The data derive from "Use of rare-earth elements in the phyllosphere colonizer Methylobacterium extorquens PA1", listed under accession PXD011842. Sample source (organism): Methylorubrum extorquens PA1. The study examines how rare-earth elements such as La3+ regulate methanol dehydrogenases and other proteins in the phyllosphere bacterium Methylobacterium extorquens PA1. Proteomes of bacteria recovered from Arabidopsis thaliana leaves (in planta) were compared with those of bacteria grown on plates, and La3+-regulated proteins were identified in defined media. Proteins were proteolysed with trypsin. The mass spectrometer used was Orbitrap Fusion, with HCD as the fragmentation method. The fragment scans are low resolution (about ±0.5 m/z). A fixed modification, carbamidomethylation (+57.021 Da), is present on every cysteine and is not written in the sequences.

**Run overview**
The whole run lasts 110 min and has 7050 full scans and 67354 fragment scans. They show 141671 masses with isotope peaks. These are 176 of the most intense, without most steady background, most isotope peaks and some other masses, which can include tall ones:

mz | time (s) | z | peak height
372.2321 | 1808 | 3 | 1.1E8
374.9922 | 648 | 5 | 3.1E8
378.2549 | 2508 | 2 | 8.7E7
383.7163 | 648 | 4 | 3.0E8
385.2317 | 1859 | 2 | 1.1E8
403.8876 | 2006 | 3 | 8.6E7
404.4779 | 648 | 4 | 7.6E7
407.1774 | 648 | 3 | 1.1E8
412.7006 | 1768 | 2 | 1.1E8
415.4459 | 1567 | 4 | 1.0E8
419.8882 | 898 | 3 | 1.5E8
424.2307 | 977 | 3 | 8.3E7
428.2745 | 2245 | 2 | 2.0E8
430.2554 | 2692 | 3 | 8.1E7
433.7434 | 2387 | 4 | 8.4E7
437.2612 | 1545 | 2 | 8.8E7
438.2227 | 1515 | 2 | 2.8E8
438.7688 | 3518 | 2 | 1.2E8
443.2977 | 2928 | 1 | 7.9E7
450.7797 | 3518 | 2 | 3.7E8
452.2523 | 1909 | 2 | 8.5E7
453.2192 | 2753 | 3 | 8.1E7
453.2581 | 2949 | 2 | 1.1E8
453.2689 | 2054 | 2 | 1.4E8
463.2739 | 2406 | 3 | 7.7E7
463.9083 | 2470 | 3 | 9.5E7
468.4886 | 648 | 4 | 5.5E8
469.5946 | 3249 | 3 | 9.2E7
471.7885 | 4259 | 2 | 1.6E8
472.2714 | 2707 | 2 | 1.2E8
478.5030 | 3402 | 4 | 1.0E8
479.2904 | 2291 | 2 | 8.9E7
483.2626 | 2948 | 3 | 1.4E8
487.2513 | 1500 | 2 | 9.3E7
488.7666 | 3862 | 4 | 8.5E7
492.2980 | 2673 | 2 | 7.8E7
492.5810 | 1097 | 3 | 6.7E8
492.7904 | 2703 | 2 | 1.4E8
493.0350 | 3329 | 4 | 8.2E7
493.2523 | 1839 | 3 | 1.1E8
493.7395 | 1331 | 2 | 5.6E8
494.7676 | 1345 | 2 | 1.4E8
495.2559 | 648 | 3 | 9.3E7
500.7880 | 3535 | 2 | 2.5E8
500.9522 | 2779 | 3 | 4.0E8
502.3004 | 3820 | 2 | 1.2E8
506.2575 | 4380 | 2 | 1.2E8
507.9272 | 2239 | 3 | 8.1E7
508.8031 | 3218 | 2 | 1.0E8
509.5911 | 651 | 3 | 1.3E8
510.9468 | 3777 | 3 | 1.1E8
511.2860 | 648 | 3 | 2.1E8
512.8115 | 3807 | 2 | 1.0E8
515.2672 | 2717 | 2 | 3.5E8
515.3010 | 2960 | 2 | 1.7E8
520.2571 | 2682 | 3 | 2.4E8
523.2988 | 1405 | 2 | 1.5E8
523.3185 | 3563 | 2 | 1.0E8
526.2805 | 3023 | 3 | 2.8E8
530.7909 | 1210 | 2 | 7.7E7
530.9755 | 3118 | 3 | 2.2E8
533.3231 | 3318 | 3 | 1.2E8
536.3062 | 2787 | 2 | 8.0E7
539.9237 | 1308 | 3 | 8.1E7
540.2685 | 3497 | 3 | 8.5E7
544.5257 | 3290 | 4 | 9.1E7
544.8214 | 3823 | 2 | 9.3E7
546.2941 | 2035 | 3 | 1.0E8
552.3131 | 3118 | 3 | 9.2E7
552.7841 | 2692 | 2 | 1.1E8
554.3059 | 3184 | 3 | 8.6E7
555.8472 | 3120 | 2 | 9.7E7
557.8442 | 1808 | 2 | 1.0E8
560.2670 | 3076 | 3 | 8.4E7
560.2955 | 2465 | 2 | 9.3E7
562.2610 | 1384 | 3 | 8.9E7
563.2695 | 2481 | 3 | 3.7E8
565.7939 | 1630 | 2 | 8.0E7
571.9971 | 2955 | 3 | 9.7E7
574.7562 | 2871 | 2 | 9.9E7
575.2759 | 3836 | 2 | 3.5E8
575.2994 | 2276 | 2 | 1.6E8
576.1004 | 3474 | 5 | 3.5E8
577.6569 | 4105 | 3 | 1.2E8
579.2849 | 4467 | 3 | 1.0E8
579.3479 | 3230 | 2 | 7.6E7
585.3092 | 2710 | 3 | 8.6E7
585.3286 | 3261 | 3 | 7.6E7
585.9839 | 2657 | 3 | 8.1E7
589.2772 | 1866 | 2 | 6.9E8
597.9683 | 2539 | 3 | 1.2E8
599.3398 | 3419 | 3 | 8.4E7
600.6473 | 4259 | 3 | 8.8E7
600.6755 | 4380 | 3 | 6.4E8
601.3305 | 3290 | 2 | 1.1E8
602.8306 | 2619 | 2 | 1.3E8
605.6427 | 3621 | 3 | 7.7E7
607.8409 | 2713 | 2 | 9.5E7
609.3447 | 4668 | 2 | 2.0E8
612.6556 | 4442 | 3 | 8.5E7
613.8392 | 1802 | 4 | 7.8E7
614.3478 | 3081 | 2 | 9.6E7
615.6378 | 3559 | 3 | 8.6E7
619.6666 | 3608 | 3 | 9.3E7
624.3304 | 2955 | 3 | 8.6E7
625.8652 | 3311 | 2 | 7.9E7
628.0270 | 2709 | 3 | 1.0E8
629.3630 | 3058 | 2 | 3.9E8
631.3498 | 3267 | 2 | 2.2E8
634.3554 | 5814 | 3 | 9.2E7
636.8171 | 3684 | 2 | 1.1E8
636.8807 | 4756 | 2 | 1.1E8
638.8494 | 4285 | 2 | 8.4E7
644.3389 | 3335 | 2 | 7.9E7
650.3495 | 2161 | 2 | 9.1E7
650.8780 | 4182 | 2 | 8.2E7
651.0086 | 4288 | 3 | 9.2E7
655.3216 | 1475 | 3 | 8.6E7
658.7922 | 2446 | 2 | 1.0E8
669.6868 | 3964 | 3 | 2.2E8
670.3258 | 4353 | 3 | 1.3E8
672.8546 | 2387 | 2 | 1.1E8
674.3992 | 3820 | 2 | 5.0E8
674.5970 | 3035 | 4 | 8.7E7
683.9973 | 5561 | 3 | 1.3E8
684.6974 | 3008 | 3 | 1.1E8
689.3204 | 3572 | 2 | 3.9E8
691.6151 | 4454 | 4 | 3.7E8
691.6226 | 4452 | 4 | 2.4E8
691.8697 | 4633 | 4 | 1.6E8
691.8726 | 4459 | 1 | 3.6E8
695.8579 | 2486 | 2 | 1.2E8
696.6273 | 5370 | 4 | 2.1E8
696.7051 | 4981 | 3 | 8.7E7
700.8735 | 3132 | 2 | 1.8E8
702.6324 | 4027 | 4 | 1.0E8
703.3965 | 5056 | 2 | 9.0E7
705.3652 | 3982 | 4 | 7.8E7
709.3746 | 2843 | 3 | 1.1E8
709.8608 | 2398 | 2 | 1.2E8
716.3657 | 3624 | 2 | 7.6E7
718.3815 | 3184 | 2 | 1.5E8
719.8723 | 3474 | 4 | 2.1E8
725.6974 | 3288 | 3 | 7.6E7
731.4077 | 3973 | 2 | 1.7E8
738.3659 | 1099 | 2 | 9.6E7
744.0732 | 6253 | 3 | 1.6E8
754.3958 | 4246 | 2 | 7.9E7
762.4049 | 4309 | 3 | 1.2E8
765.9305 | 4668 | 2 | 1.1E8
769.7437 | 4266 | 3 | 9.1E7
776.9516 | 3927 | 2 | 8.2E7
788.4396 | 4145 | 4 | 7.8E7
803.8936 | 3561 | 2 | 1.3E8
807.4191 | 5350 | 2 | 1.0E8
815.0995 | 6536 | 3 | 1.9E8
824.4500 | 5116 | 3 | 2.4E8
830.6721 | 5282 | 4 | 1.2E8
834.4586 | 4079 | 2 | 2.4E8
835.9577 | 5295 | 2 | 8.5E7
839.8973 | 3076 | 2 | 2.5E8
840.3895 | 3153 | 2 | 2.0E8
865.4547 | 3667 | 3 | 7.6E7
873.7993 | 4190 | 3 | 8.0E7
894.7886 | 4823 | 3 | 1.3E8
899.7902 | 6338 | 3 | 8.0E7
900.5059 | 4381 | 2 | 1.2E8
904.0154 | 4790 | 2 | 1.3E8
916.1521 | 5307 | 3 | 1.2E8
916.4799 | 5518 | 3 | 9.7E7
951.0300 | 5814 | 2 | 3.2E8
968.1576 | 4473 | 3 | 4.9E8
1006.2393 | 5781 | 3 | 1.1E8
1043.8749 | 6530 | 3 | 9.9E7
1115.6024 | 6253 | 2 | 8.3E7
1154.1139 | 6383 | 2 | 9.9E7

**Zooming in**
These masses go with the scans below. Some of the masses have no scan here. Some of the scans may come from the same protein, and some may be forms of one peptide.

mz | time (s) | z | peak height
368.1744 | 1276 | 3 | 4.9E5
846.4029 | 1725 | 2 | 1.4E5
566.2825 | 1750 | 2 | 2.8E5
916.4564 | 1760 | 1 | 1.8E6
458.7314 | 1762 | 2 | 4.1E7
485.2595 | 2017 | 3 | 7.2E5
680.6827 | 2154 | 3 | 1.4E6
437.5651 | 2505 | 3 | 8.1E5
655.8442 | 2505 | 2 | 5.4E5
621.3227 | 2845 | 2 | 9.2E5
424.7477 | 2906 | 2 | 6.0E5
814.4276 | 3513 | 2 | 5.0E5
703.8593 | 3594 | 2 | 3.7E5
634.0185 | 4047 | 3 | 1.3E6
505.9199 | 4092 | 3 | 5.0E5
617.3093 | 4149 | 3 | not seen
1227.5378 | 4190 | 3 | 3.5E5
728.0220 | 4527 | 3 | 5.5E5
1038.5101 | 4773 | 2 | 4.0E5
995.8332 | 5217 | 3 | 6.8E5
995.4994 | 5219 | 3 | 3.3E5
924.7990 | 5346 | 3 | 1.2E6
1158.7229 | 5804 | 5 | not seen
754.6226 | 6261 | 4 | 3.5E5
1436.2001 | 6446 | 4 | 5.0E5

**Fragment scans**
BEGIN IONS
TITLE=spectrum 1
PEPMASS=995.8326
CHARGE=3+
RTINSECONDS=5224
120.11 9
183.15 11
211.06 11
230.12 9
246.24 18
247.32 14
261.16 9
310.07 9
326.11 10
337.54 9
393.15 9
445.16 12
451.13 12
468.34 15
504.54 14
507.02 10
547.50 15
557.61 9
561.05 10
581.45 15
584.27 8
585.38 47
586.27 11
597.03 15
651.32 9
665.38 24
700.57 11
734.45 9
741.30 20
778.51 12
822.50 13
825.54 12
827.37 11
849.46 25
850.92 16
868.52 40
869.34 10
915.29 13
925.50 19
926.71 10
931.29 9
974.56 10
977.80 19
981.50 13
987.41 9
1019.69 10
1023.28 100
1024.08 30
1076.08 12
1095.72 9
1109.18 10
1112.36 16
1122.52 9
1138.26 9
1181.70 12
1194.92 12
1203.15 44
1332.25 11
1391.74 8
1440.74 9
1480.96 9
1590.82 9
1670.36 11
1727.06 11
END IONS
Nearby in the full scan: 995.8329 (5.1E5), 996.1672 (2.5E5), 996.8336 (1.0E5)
Match: LPLGSLPYVPPDSYPYYHPQDPLEAR with an M+1 precursor, 0.85
Peak labels: 183.15: a(2), 211.06: b(2), 246.24: y(2), 468.34: b(5), 581.45: b(6), 585.38: y(5), 586.27: y(5) isotope, 868.52: y(14)^2, 925.50: y(8), 974.56: y(16)^2, 1019.69: b(10)-H2O, 1023.28: y(17)^2

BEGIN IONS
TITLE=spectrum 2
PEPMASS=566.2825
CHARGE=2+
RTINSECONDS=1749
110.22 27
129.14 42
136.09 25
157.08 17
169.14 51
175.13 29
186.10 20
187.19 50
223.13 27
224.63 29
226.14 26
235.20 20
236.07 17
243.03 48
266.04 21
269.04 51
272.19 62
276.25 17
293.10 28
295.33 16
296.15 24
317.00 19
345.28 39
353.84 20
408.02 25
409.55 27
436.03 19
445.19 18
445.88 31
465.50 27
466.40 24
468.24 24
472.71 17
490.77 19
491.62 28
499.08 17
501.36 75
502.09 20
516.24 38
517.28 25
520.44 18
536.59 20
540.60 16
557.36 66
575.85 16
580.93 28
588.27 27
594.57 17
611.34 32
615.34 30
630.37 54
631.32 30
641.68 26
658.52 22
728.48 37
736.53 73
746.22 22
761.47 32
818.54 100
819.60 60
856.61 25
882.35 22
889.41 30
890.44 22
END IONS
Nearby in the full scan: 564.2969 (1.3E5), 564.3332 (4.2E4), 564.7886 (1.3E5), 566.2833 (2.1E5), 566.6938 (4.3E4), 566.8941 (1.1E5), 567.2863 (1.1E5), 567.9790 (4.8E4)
Match: ANGAGMEGVAVR, 0.99
Peak labels: 169.14: b(2)-NH3, 175.13: y(1), 186.10: b(2), 226.14: b(3)-NH3, 243.03: b(3), 296.15: b(4)-H2O, 345.28: y(3), 501.36: y(5), 557.36: prec-H2O^2, 630.37: y(6), 761.47: y(7), 818.54: y(8), 819.60: y(8) isotope, 889.41: y(9), 890.44: y(9) isotope

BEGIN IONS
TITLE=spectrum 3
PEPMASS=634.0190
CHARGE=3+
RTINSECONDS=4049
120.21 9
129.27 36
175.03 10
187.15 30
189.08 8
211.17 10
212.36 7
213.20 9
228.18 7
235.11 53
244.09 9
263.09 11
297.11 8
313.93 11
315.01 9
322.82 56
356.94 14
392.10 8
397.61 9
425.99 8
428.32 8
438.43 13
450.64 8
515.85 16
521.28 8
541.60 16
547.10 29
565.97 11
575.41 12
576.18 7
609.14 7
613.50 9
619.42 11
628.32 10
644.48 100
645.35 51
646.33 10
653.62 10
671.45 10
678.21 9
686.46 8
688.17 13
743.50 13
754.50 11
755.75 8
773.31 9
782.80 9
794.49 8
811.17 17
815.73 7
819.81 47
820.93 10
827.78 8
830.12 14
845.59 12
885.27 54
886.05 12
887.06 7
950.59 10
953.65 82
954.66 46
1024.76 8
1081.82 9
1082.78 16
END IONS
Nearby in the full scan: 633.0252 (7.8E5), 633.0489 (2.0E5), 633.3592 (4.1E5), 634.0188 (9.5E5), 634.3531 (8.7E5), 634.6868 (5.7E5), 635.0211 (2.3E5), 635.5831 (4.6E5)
Match: no confident match

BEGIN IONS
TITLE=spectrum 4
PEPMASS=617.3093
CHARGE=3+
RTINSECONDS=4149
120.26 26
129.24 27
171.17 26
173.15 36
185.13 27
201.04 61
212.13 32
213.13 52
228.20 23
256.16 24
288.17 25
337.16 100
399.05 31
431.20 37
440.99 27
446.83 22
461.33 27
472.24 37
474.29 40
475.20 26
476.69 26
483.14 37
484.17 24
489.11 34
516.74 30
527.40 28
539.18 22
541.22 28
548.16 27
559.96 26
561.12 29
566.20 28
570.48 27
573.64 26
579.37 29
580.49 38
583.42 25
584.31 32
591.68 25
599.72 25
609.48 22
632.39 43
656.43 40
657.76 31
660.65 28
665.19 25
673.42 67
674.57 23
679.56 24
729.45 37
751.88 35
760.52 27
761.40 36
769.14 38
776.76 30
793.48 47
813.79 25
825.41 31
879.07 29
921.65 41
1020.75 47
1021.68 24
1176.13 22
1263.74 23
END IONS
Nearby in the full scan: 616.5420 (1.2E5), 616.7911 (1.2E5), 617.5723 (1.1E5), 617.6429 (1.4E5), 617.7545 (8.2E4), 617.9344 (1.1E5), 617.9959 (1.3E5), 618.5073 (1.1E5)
Match: AEICIDKLFSPDGATGR, 0.99
Peak labels: 120.26: imm(F), 173.15: a(2), 201.04: b(2), 461.33: y(5), 472.24: b(8)^2, 474.29: b(4), 580.49: b(10)-H2O^2, 632.39: y(12)^2, 673.42: y(7), 674.57: y(7) isotope, 760.52: y(8), 769.14: y(14)^2, 825.41: y(15)^2, 1020.75: y(10), 1021.68: y(10) isotope, 1263.74: y(12)

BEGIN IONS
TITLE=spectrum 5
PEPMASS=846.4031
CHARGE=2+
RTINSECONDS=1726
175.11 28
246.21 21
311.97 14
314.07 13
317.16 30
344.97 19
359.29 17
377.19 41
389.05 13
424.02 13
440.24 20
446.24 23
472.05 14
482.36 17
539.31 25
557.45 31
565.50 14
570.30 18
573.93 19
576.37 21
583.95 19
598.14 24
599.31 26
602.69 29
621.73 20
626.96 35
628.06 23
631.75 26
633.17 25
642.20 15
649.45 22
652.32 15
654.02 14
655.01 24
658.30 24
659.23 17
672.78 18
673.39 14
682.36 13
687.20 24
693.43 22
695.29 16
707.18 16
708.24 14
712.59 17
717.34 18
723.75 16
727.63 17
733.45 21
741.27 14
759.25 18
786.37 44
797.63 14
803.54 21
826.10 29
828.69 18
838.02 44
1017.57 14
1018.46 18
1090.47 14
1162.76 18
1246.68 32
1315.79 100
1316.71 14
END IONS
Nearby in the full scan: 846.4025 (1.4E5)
Match: YGRPGASEAEVEEAAR, 0.99
Peak labels: 175.11: y(1), 246.21: y(2), 317.16: y(3), 359.29: b(3)-H2O, 377.19: b(3), 446.24: y(4), 786.37: y(7)-NH3, 803.54: y(7), 1018.46: b(10), 1090.47: y(10), 1246.68: b(12), 1315.79: y(13), 1316.71: y(13) isotope

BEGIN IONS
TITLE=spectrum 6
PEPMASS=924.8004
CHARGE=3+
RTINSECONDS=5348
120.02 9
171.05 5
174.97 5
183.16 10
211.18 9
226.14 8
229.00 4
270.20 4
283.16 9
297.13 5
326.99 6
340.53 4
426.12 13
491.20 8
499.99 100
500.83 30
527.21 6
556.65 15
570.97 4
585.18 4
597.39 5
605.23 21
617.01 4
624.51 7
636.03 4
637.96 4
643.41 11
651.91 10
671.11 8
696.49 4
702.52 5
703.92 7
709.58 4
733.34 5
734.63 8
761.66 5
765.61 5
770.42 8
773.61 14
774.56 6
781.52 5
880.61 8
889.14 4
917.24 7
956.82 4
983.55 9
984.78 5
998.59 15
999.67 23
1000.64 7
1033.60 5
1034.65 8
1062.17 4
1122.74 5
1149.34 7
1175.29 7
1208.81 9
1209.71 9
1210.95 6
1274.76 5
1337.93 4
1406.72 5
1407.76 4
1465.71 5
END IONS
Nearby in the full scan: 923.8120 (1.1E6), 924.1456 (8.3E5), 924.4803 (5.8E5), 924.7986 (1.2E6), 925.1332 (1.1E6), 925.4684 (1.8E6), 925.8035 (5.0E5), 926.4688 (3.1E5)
Match: FYDPDEGRVTIDGVPLPQADLDALR, 0.90
Peak labels: 120.02: imm(F), 270.20: y(2)-H2O, 283.16: a(2), 426.12: b(3), 491.20: b(8)^2, 499.99: y(9)^2, 556.65: y(10)^2, 605.23: y(11)^2, 702.52: y(6), 733.34: b(13)^2, 773.61: y(7), 774.56: y(7) isotope, 998.59: y(9), 1208.81: y(11), 1465.71: b(13)

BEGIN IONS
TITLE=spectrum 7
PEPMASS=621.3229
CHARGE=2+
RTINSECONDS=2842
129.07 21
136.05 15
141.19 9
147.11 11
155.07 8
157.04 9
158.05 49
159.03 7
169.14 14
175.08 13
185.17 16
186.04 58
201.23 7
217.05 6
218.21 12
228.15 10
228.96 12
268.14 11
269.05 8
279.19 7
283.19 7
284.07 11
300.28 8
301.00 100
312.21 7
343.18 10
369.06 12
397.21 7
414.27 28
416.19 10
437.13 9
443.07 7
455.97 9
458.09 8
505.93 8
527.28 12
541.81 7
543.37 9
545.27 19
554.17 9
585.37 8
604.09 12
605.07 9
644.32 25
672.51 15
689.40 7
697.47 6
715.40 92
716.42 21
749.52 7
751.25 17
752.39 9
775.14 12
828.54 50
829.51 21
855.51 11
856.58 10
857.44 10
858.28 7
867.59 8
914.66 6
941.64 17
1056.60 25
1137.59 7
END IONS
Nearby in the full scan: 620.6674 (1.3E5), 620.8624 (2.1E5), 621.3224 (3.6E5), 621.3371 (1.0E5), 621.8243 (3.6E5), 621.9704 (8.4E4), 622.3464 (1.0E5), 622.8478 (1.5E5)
Match: NADLIAVEDGPK, 0.99
Peak labels: 129.07: y(1)-H2O, 147.11: y(1), 158.05: a(2), 169.14: b(2)-NH3, 186.04: b(2), 284.07: b(3)-NH3, 301.00: b(3) or y(3), 397.21: b(4)-NH3, 414.27: b(4), 416.19: y(4), 527.28: b(5), 545.27: y(5), 644.32: y(6), 715.40: y(7), 716.42: y(7) isotope, 828.54: y(8), 829.51: y(8) isotope, 941.64: y(9), 1056.60: y(10)

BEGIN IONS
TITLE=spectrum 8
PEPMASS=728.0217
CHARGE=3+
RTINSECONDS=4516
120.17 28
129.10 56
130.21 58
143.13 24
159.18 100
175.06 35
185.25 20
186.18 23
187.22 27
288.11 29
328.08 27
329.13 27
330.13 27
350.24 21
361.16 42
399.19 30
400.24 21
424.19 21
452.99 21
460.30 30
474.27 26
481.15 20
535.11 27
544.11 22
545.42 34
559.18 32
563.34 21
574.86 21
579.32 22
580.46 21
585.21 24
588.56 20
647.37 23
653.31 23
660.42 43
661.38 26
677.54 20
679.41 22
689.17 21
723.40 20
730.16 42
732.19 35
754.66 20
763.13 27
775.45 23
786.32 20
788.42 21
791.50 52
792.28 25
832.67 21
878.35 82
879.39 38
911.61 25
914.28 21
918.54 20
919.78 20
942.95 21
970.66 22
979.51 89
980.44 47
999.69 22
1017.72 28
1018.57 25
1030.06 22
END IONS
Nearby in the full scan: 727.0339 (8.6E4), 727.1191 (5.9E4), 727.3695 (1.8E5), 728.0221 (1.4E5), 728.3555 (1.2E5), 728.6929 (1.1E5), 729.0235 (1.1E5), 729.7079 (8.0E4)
Match: ITKPFSDEVWTSMDALGER, 0.99
Peak labels: 120.17: imm(F), 159.18: imm(W), 175.06: y(1), 187.22: a(2), 361.16: y(3), 474.27: y(4), 545.42: y(5), 653.31: b(11)^2, 660.42: y(6), 791.50: y(7), 878.35: y(8), 879.39: y(8) isotope, 911.61: b(16)^2 or y(16)-H2O^2, 918.54: b(8), 979.51: y(9), 980.44: y(9) isotope, 1017.72: b(9)

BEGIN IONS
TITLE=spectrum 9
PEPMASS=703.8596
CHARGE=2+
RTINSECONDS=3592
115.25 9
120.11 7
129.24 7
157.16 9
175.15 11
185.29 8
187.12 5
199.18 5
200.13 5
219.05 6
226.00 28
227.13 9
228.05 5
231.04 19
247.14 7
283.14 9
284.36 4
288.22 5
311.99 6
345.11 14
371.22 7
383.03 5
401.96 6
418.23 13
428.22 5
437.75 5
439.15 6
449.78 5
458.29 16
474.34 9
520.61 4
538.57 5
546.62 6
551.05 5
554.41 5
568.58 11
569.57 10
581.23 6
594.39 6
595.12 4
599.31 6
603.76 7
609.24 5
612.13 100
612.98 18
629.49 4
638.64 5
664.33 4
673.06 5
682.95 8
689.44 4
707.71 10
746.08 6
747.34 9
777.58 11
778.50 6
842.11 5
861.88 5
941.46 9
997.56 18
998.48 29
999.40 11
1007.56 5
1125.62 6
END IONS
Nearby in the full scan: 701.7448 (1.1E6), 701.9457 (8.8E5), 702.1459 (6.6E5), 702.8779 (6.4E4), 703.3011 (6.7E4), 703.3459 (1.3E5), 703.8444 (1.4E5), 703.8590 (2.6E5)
Match: ALPQGYATMLGER, 0.99
Peak labels: 157.16: a(2) or y(1)-H2O, 175.15: y(1), 185.29: b(2), 474.34: y(4), 612.13: y(11)^2, 689.44: y(6)-NH3, 777.58: y(7), 778.50: y(7) isotope, 997.56: y(9), 1125.62: y(10)

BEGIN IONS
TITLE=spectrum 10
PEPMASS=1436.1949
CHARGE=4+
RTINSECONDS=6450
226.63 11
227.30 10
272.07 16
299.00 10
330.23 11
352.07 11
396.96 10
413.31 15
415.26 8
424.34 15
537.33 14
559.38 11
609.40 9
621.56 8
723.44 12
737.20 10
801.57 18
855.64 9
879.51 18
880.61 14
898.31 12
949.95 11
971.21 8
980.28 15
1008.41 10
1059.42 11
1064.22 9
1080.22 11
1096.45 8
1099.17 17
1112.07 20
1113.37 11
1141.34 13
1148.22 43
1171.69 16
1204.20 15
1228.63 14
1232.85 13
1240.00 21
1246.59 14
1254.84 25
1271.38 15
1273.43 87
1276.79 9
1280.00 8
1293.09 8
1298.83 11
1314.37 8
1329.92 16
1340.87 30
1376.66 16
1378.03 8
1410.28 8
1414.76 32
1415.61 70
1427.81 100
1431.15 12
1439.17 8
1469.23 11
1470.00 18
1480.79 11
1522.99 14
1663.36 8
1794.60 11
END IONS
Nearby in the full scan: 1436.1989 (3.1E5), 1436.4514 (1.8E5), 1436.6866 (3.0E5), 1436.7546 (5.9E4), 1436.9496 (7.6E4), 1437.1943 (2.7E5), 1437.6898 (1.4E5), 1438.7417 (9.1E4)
Match: unknown

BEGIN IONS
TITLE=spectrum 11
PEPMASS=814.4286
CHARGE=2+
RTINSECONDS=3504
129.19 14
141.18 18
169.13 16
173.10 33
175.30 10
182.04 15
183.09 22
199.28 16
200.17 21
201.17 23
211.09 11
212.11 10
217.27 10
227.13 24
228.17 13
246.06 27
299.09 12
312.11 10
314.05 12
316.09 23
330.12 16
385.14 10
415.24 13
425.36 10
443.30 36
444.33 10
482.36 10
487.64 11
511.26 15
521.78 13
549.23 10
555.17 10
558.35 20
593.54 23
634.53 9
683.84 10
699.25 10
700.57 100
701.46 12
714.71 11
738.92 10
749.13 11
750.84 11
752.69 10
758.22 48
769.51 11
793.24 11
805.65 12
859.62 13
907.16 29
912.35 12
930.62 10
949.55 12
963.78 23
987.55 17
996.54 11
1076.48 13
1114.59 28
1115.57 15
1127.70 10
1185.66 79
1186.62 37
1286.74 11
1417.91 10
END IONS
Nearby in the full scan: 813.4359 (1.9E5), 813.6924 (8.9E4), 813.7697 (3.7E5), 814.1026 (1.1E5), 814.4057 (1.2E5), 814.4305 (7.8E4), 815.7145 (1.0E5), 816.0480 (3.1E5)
Match: LPMTPTGASGEAVAGLR, 0.99
Peak labels: 175.30: y(1), 183.09: a(2), 211.09: b(2), 314.05: a(3), 415.24: a(4), 425.36: b(4)-H2O, 443.30: b(4), 444.33: b(4) isotope, 593.54: y(13)^2, 700.57: y(15)-H2O^2, 758.22: y(16)^2, 769.51: b(8), 805.65: prec-H2O^2, 859.62: y(9), 930.62: y(10), 987.55: y(11), 1185.66: y(13), 1186.62: y(13) isotope, 1286.74: y(14), 1417.91: y(15)

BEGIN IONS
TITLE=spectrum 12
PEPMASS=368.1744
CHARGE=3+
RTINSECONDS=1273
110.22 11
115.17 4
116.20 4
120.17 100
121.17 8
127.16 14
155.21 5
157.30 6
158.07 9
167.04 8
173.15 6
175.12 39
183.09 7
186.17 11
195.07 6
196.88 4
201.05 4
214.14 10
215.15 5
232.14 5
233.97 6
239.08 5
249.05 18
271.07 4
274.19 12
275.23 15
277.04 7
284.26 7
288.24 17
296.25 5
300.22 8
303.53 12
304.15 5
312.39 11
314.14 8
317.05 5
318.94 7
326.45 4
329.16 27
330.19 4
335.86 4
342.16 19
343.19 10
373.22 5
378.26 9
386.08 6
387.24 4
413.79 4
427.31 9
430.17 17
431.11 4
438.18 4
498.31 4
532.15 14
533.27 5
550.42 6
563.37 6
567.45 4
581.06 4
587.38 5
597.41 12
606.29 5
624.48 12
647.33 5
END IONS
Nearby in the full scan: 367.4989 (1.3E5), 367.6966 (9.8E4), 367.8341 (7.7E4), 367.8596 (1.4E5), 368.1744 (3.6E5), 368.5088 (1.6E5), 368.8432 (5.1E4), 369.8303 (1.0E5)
Match: FEAMGHTPGR, 0.99
Peak labels: 110.22: imm(H), 120.17: imm(F), 158.07: y(1)-NH3, 175.12: y(1), 214.14: y(2)-H2O, 232.14: y(2), 249.05: a(2), 277.04: b(2), 329.16: y(3), 378.26: y(7)^2, 427.31: b(8)-H2O^2, 430.17: y(4), 431.11: y(4) isotope, 624.48: y(6)

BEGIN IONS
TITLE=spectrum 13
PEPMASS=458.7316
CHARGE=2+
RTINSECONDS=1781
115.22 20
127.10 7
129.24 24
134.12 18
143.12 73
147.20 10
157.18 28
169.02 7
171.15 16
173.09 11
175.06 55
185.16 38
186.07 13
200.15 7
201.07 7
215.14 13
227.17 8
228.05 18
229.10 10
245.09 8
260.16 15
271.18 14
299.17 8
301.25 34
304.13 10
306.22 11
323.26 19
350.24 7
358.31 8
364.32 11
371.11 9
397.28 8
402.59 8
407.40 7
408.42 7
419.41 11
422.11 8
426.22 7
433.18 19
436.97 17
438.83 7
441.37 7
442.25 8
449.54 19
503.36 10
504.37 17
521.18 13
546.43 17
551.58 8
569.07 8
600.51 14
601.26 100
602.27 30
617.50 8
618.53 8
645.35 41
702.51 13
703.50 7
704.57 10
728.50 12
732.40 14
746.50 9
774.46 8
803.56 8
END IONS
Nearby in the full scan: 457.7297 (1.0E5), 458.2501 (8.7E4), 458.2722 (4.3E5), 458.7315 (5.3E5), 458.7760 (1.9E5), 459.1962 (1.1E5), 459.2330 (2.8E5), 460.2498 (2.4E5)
Match: LAMPAEER, 0.98
Peak labels: 157.18: a(2), 175.06: y(1), 185.16: b(2), 299.17: b(3)-NH3, 301.25: y(5)^2, 304.13: y(2), 433.18: y(3), 504.37: y(4), 601.26: y(5), 602.27: y(5) isotope, 732.40: y(6)

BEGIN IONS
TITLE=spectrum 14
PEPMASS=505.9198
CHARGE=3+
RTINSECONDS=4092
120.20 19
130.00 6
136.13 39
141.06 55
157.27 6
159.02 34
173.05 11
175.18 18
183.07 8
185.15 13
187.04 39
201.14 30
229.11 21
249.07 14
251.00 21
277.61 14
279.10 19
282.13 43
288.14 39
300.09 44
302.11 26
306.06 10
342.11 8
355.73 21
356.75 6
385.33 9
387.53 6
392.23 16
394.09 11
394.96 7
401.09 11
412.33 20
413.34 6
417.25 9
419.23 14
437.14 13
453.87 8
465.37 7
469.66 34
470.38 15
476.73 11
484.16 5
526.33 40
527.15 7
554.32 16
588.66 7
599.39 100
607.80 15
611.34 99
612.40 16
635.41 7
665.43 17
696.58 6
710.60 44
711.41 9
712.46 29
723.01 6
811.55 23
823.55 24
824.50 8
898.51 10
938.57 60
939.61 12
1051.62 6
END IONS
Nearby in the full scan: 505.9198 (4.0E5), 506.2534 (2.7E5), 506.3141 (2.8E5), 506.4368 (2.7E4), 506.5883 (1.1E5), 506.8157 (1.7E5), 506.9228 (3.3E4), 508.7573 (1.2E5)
Match: ADDYIDLVGHLER, 0.99
Peak labels: 136.13: imm(Y), 157.27: y(1)-H2O, 159.02: a(2), 175.18: y(1), 187.04: b(2), 277.61: y(4)^2, 302.11: b(3), 355.73: y(6)^2, 412.33: y(7)^2, 417.25: y(3), 465.37: b(4), 469.66: y(8)^2, 526.33: y(9)^2, 554.32: y(4), 607.80: y(10)^2, 611.34: y(5), 612.40: y(5) isotope, 665.43: y(11)^2, 710.60: y(6), 711.41: y(6) isotope, 723.01: y(12)^2, 823.55: y(7), 824.50: y(7) isotope, 938.57: y(8), 939.61: y(8) isotope, 1051.62: y(9)

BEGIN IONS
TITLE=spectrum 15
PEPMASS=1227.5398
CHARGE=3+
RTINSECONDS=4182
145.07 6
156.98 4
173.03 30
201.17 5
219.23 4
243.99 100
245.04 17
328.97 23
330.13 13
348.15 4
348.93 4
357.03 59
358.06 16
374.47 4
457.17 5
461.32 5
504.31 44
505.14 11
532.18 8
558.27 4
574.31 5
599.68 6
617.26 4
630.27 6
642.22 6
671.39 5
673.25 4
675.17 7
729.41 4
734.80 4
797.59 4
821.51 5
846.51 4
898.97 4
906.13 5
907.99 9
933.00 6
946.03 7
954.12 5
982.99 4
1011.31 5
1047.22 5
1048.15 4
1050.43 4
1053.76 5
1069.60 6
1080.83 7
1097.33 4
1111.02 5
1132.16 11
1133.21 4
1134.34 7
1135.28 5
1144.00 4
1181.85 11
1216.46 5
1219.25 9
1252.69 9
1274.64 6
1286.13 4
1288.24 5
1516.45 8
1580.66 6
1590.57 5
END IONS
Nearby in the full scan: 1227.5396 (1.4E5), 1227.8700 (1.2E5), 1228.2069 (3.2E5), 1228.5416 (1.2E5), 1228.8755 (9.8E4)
Match: unknown

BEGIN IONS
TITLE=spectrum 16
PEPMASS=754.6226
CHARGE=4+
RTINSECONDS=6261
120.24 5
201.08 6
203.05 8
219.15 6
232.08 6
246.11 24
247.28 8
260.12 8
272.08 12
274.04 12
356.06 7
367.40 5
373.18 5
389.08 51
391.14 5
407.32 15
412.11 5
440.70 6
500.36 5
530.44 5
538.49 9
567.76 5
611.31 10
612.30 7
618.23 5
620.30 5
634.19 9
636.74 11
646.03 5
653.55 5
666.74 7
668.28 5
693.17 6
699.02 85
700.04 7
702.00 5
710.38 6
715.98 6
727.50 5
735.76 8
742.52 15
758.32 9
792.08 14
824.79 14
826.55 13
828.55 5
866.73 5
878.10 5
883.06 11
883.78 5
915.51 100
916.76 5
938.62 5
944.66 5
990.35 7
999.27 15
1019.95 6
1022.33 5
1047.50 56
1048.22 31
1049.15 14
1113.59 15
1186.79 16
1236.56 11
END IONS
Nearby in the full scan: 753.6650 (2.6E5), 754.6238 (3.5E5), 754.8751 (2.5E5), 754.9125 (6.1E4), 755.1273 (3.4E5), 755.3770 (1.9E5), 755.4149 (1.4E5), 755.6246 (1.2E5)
Compared with scan 14, this peptide measures about 1499.72 Da heavier. Recurring here: scan 14's y(5), y(6) and y(8).
Match: DGVLCVFMPPVERADDYIDLVGHLER, 0.99
Peak labels: 120.24: imm(F), 272.08: b(3), 611.31: y(5), 634.19: y(16)^3, 699.02: y(18)^3, 710.38: y(6), 758.32: y(13)^2, 824.79: y(21)^3, 915.51: y(23)^3, 938.62: y(8), 999.27: y(17)^2, 1047.50: y(18)^2, 1186.79: y(20)^2, 1236.56: y(21)^2

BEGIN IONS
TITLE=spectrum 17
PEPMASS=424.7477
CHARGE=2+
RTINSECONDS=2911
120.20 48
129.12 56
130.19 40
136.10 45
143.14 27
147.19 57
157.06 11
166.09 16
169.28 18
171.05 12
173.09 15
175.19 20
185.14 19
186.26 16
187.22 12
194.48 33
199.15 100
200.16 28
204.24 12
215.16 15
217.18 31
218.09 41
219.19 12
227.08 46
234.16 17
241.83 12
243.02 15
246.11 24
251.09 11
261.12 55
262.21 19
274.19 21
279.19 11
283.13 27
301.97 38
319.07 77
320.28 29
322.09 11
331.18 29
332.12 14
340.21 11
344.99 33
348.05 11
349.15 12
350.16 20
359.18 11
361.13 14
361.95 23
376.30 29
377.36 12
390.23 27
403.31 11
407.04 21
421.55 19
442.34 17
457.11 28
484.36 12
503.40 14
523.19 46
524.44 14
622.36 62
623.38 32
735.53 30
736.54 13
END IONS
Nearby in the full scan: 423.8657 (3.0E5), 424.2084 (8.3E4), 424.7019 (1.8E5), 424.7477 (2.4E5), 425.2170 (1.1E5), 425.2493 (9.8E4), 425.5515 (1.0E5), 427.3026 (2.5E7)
Match: ILVFDGGK, 0.99
Peak labels: 120.20: imm(F), 129.12: y(1)-H2O, 147.19: y(1), 199.15: a(2), 204.24: y(2), 227.08: b(2), 261.12: y(3), 376.30: y(4), 523.19: y(5), 622.36: y(6), 623.38: y(6) isotope, 735.53: y(7), 736.54: y(7) isotope

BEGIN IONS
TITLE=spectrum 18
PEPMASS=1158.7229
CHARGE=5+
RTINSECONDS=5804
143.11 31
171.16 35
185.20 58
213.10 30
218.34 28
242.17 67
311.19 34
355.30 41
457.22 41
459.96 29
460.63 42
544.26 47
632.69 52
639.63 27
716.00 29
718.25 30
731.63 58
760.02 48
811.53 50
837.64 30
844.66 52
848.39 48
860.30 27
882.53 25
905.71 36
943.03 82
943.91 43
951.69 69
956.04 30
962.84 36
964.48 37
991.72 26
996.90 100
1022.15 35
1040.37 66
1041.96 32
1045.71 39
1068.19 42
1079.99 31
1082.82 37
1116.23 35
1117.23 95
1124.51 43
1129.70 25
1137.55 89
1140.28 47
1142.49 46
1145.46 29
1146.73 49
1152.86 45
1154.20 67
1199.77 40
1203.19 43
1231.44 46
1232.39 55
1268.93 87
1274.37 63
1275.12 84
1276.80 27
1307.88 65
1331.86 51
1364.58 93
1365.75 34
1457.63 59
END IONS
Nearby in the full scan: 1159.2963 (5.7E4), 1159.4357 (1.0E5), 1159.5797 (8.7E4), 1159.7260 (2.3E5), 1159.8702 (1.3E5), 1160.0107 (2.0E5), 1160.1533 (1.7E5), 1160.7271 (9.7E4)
Match: unknown

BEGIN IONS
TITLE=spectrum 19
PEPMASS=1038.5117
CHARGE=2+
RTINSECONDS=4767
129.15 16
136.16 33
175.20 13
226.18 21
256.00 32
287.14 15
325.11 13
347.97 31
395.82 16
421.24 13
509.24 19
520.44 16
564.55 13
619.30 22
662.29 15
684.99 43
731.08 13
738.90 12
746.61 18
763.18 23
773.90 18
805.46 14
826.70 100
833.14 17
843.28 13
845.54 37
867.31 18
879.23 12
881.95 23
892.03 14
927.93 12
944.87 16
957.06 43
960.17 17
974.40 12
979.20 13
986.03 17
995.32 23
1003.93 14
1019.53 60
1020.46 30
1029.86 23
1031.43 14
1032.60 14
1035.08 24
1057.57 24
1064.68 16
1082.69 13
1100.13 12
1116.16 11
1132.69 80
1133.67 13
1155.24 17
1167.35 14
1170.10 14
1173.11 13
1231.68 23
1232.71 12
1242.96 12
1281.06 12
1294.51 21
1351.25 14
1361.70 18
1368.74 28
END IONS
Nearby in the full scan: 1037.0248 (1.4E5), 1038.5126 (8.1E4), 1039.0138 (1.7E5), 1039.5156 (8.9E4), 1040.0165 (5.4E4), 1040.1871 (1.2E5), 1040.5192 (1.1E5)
Match: [Gln->pyro-Glu]-QALEPWHVLGEEGSAGGTVR, 0.90
Peak labels: 175.20: y(1), 684.99: y(14)^2, 826.70: y(16)^2, 845.54: b(7), 1019.53: y(11), 1020.46: y(11) isotope, 1057.57: b(9), 1132.69: y(12), 1133.67: y(12) isotope, 1231.68: y(13), 1232.71: y(13) isotope, 1368.74: y(14)

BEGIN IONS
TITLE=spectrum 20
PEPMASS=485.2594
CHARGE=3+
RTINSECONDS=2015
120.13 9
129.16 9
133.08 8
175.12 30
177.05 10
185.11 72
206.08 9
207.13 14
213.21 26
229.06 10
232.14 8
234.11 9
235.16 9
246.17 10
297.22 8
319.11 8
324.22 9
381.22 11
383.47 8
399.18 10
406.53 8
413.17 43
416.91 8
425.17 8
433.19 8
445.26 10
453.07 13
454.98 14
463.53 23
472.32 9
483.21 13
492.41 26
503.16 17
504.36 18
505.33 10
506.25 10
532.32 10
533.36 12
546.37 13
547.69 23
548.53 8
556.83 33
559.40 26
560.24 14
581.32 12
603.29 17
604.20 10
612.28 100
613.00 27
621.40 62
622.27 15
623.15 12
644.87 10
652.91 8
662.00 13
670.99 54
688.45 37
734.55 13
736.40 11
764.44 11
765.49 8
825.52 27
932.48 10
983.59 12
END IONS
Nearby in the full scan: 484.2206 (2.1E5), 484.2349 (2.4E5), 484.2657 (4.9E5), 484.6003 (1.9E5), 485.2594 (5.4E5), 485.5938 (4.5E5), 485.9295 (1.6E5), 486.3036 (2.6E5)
Match: IVEEGTHESLLAR, 0.99
Peak labels: 175.12: y(1), 185.11: a(2), 213.21: b(2), 246.17: y(2), 324.22: b(3)-H2O, 413.17: y(7)^2, 472.32: y(4), 492.41: y(9)^2, 556.83: y(10)^2, 559.40: y(5), 621.40: y(11)^2, 670.99: y(12)^2, 688.45: y(6), 825.52: y(7), 983.59: y(9)

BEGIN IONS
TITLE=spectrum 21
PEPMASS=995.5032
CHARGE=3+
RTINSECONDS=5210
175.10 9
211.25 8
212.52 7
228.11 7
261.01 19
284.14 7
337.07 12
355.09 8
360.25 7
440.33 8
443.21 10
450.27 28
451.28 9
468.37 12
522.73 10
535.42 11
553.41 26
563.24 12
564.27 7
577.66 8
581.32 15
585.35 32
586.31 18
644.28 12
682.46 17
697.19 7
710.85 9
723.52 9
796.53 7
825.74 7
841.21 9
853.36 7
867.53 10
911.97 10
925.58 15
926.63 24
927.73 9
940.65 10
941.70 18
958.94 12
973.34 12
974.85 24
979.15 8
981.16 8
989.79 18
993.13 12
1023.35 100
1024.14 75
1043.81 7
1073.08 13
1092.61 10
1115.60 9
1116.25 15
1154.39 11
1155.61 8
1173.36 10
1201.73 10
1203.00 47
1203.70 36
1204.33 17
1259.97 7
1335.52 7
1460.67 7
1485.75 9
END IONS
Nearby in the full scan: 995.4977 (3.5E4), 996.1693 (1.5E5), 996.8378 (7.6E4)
Match: LPLGSLPYVPPDSYPYYHPQDPLEAR, 0.90
Peak labels: 175.10: y(1), 211.25: b(2), 228.11: y(2)-H2O, 440.33: a(5), 450.27: b(5)-H2O, 451.28: b(5)-H2O isotope, 468.37: b(5), 553.41: a(6), 581.32: b(6), 585.35: y(5), 682.46: y(6)-H2O or y(17)^3, 925.58: y(8), 940.65: b(9), 974.85: y(16)^2, 989.79: prec-H2O^3, 1023.35: y(17)^2, 1154.39: y(19)^2, 1203.00: y(20)^2, 1485.75: y(12)

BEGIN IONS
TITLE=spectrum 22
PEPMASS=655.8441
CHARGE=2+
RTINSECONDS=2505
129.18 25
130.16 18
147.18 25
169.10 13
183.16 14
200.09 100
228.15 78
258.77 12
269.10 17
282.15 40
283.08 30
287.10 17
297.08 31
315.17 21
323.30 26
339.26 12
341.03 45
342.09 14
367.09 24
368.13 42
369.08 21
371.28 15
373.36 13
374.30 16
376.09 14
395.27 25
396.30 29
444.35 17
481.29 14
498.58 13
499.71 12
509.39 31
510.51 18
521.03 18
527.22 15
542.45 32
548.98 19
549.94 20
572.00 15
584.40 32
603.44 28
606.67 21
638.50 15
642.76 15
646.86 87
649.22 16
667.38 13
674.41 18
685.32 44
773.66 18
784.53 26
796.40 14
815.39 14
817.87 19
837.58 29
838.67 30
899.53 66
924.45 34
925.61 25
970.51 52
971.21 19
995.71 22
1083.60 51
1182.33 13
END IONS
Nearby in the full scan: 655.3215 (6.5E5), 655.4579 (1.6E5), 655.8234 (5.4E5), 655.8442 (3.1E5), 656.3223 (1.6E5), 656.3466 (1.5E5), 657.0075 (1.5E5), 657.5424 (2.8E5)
Match: NILADVTGNTHR, 0.99
Peak labels: 200.09: a(2), 228.15: b(2), 323.30: b(3)-H2O, 341.03: b(3), 395.27: b(4)-NH3 or y(3)-H2O, 396.30: y(3)-NH3, 509.39: b(5)-H2O, 527.22: y(4) or b(5), 542.45: y(10)^2, 584.40: y(5), 646.86: prec-H2O^2, 667.38: y(6)-H2O, 685.32: y(6), 784.53: y(7) or b(8), 899.53: y(8), 970.51: y(9), 1083.60: y(10)

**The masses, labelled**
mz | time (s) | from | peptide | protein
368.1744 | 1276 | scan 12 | FEAMGHTPGR | Transglutaminase family protein (A0AAX3WAT2)
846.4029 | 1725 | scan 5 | YGRPGASEAEVEEAAR | Putative ABC transporter related, fused ATPase and transmembrane permease domains (A0A2N9ARY5)
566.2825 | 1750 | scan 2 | ANGAGMEGVAVR | Transglutaminase family protein (A0AAX3WAT2)
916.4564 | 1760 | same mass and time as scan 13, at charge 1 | LAMPAEER | Transglutaminase family protein (A0AAX3WAT2)
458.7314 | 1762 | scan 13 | LAMPAEER | Transglutaminase family protein (A0AAX3WAT2)
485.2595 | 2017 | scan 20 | IVEEGTHESLLAR | Putative ABC transporter related, fused ATPase and transmembrane permease domains (A0A2N9ARY5)
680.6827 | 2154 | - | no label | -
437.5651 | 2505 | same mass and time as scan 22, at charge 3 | NILADVTGNTHR | Transglutaminase family protein (A0AAX3WAT2)
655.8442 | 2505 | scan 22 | NILADVTGNTHR | Transglutaminase family protein (A0AAX3WAT2)
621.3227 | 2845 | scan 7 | NADLIAVEDGPK | Transglutaminase family protein (A0AAX3WAT2)
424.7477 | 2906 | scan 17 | ILVFDGGK | Putative ABC transporter related, fused ATPase and transmembrane permease domains (A0A2N9ARY5)
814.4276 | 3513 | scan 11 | LPMTPTGASGEAVAGLR | Transglutaminase family protein (A0AAX3WAT2)
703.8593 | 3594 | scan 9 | ALPQGYATMLGER | Putative ABC transporter related, fused ATPase and transmembrane permease domains (A0A2N9ARY5)
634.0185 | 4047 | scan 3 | no label | -
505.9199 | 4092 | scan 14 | ADDYIDLVGHLER | Transglutaminase family protein (A0AAX3WAT2)
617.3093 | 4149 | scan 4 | AEICIDKLFSPDGATGR | Transglutaminase family protein (A0AAX3WAT2)
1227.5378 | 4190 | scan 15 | no label | -
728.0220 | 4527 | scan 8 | ITKPFSDEVWTSMDALGER | Transglutaminase family protein (A0AAX3WAT2)
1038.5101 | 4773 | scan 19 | [Gln->pyro-Glu]-QALEPWHVLGEEGSAGGTVR | Transglutaminase family protein (A0AAX3WAT2)
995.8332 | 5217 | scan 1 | LPLGSLPYVPPDSYPYYHPQDPLEAR with an M+1 precursor | a variant or close relative of Transglutaminase family protein (A0AAX3WAT2)
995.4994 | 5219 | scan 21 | LPLGSLPYVPPDSYPYYHPQDPLEAR | a variant or close relative of Transglutaminase family protein (A0AAX3WAT2)
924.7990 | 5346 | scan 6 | FYDPDEGRVTIDGVPLPQADLDALR | Putative ABC transporter related, fused ATPase and transmembrane permease domains (A0A2N9ARY5)
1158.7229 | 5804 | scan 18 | no label | -
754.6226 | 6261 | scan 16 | DGVLCVFMPPVERADDYIDLVGHLER | Transglutaminase family protein (A0AAX3WAT2)
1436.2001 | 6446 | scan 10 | no label | -

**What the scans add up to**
- Scans 1, 2, 4, 7, 8, 11, 12, 13, 14, 16, 19, 21 and 22: 12 peptides of Transglutaminase family protein (KEC54_18775, A0AAX3WAT2, Methylorubrum extorquens) or of its close relatives.
- Scans 5, 6, 9, 17 and 20: 5 peptides of Putative ABC transporter related, fused ATPase and transmembrane permease domains (TK0001_3513, A0A2N9ARY5, Methylorubrum extorquens). These scans cover residues 412-436, 459-474, 484-496 and 567-587 of its 619 residues.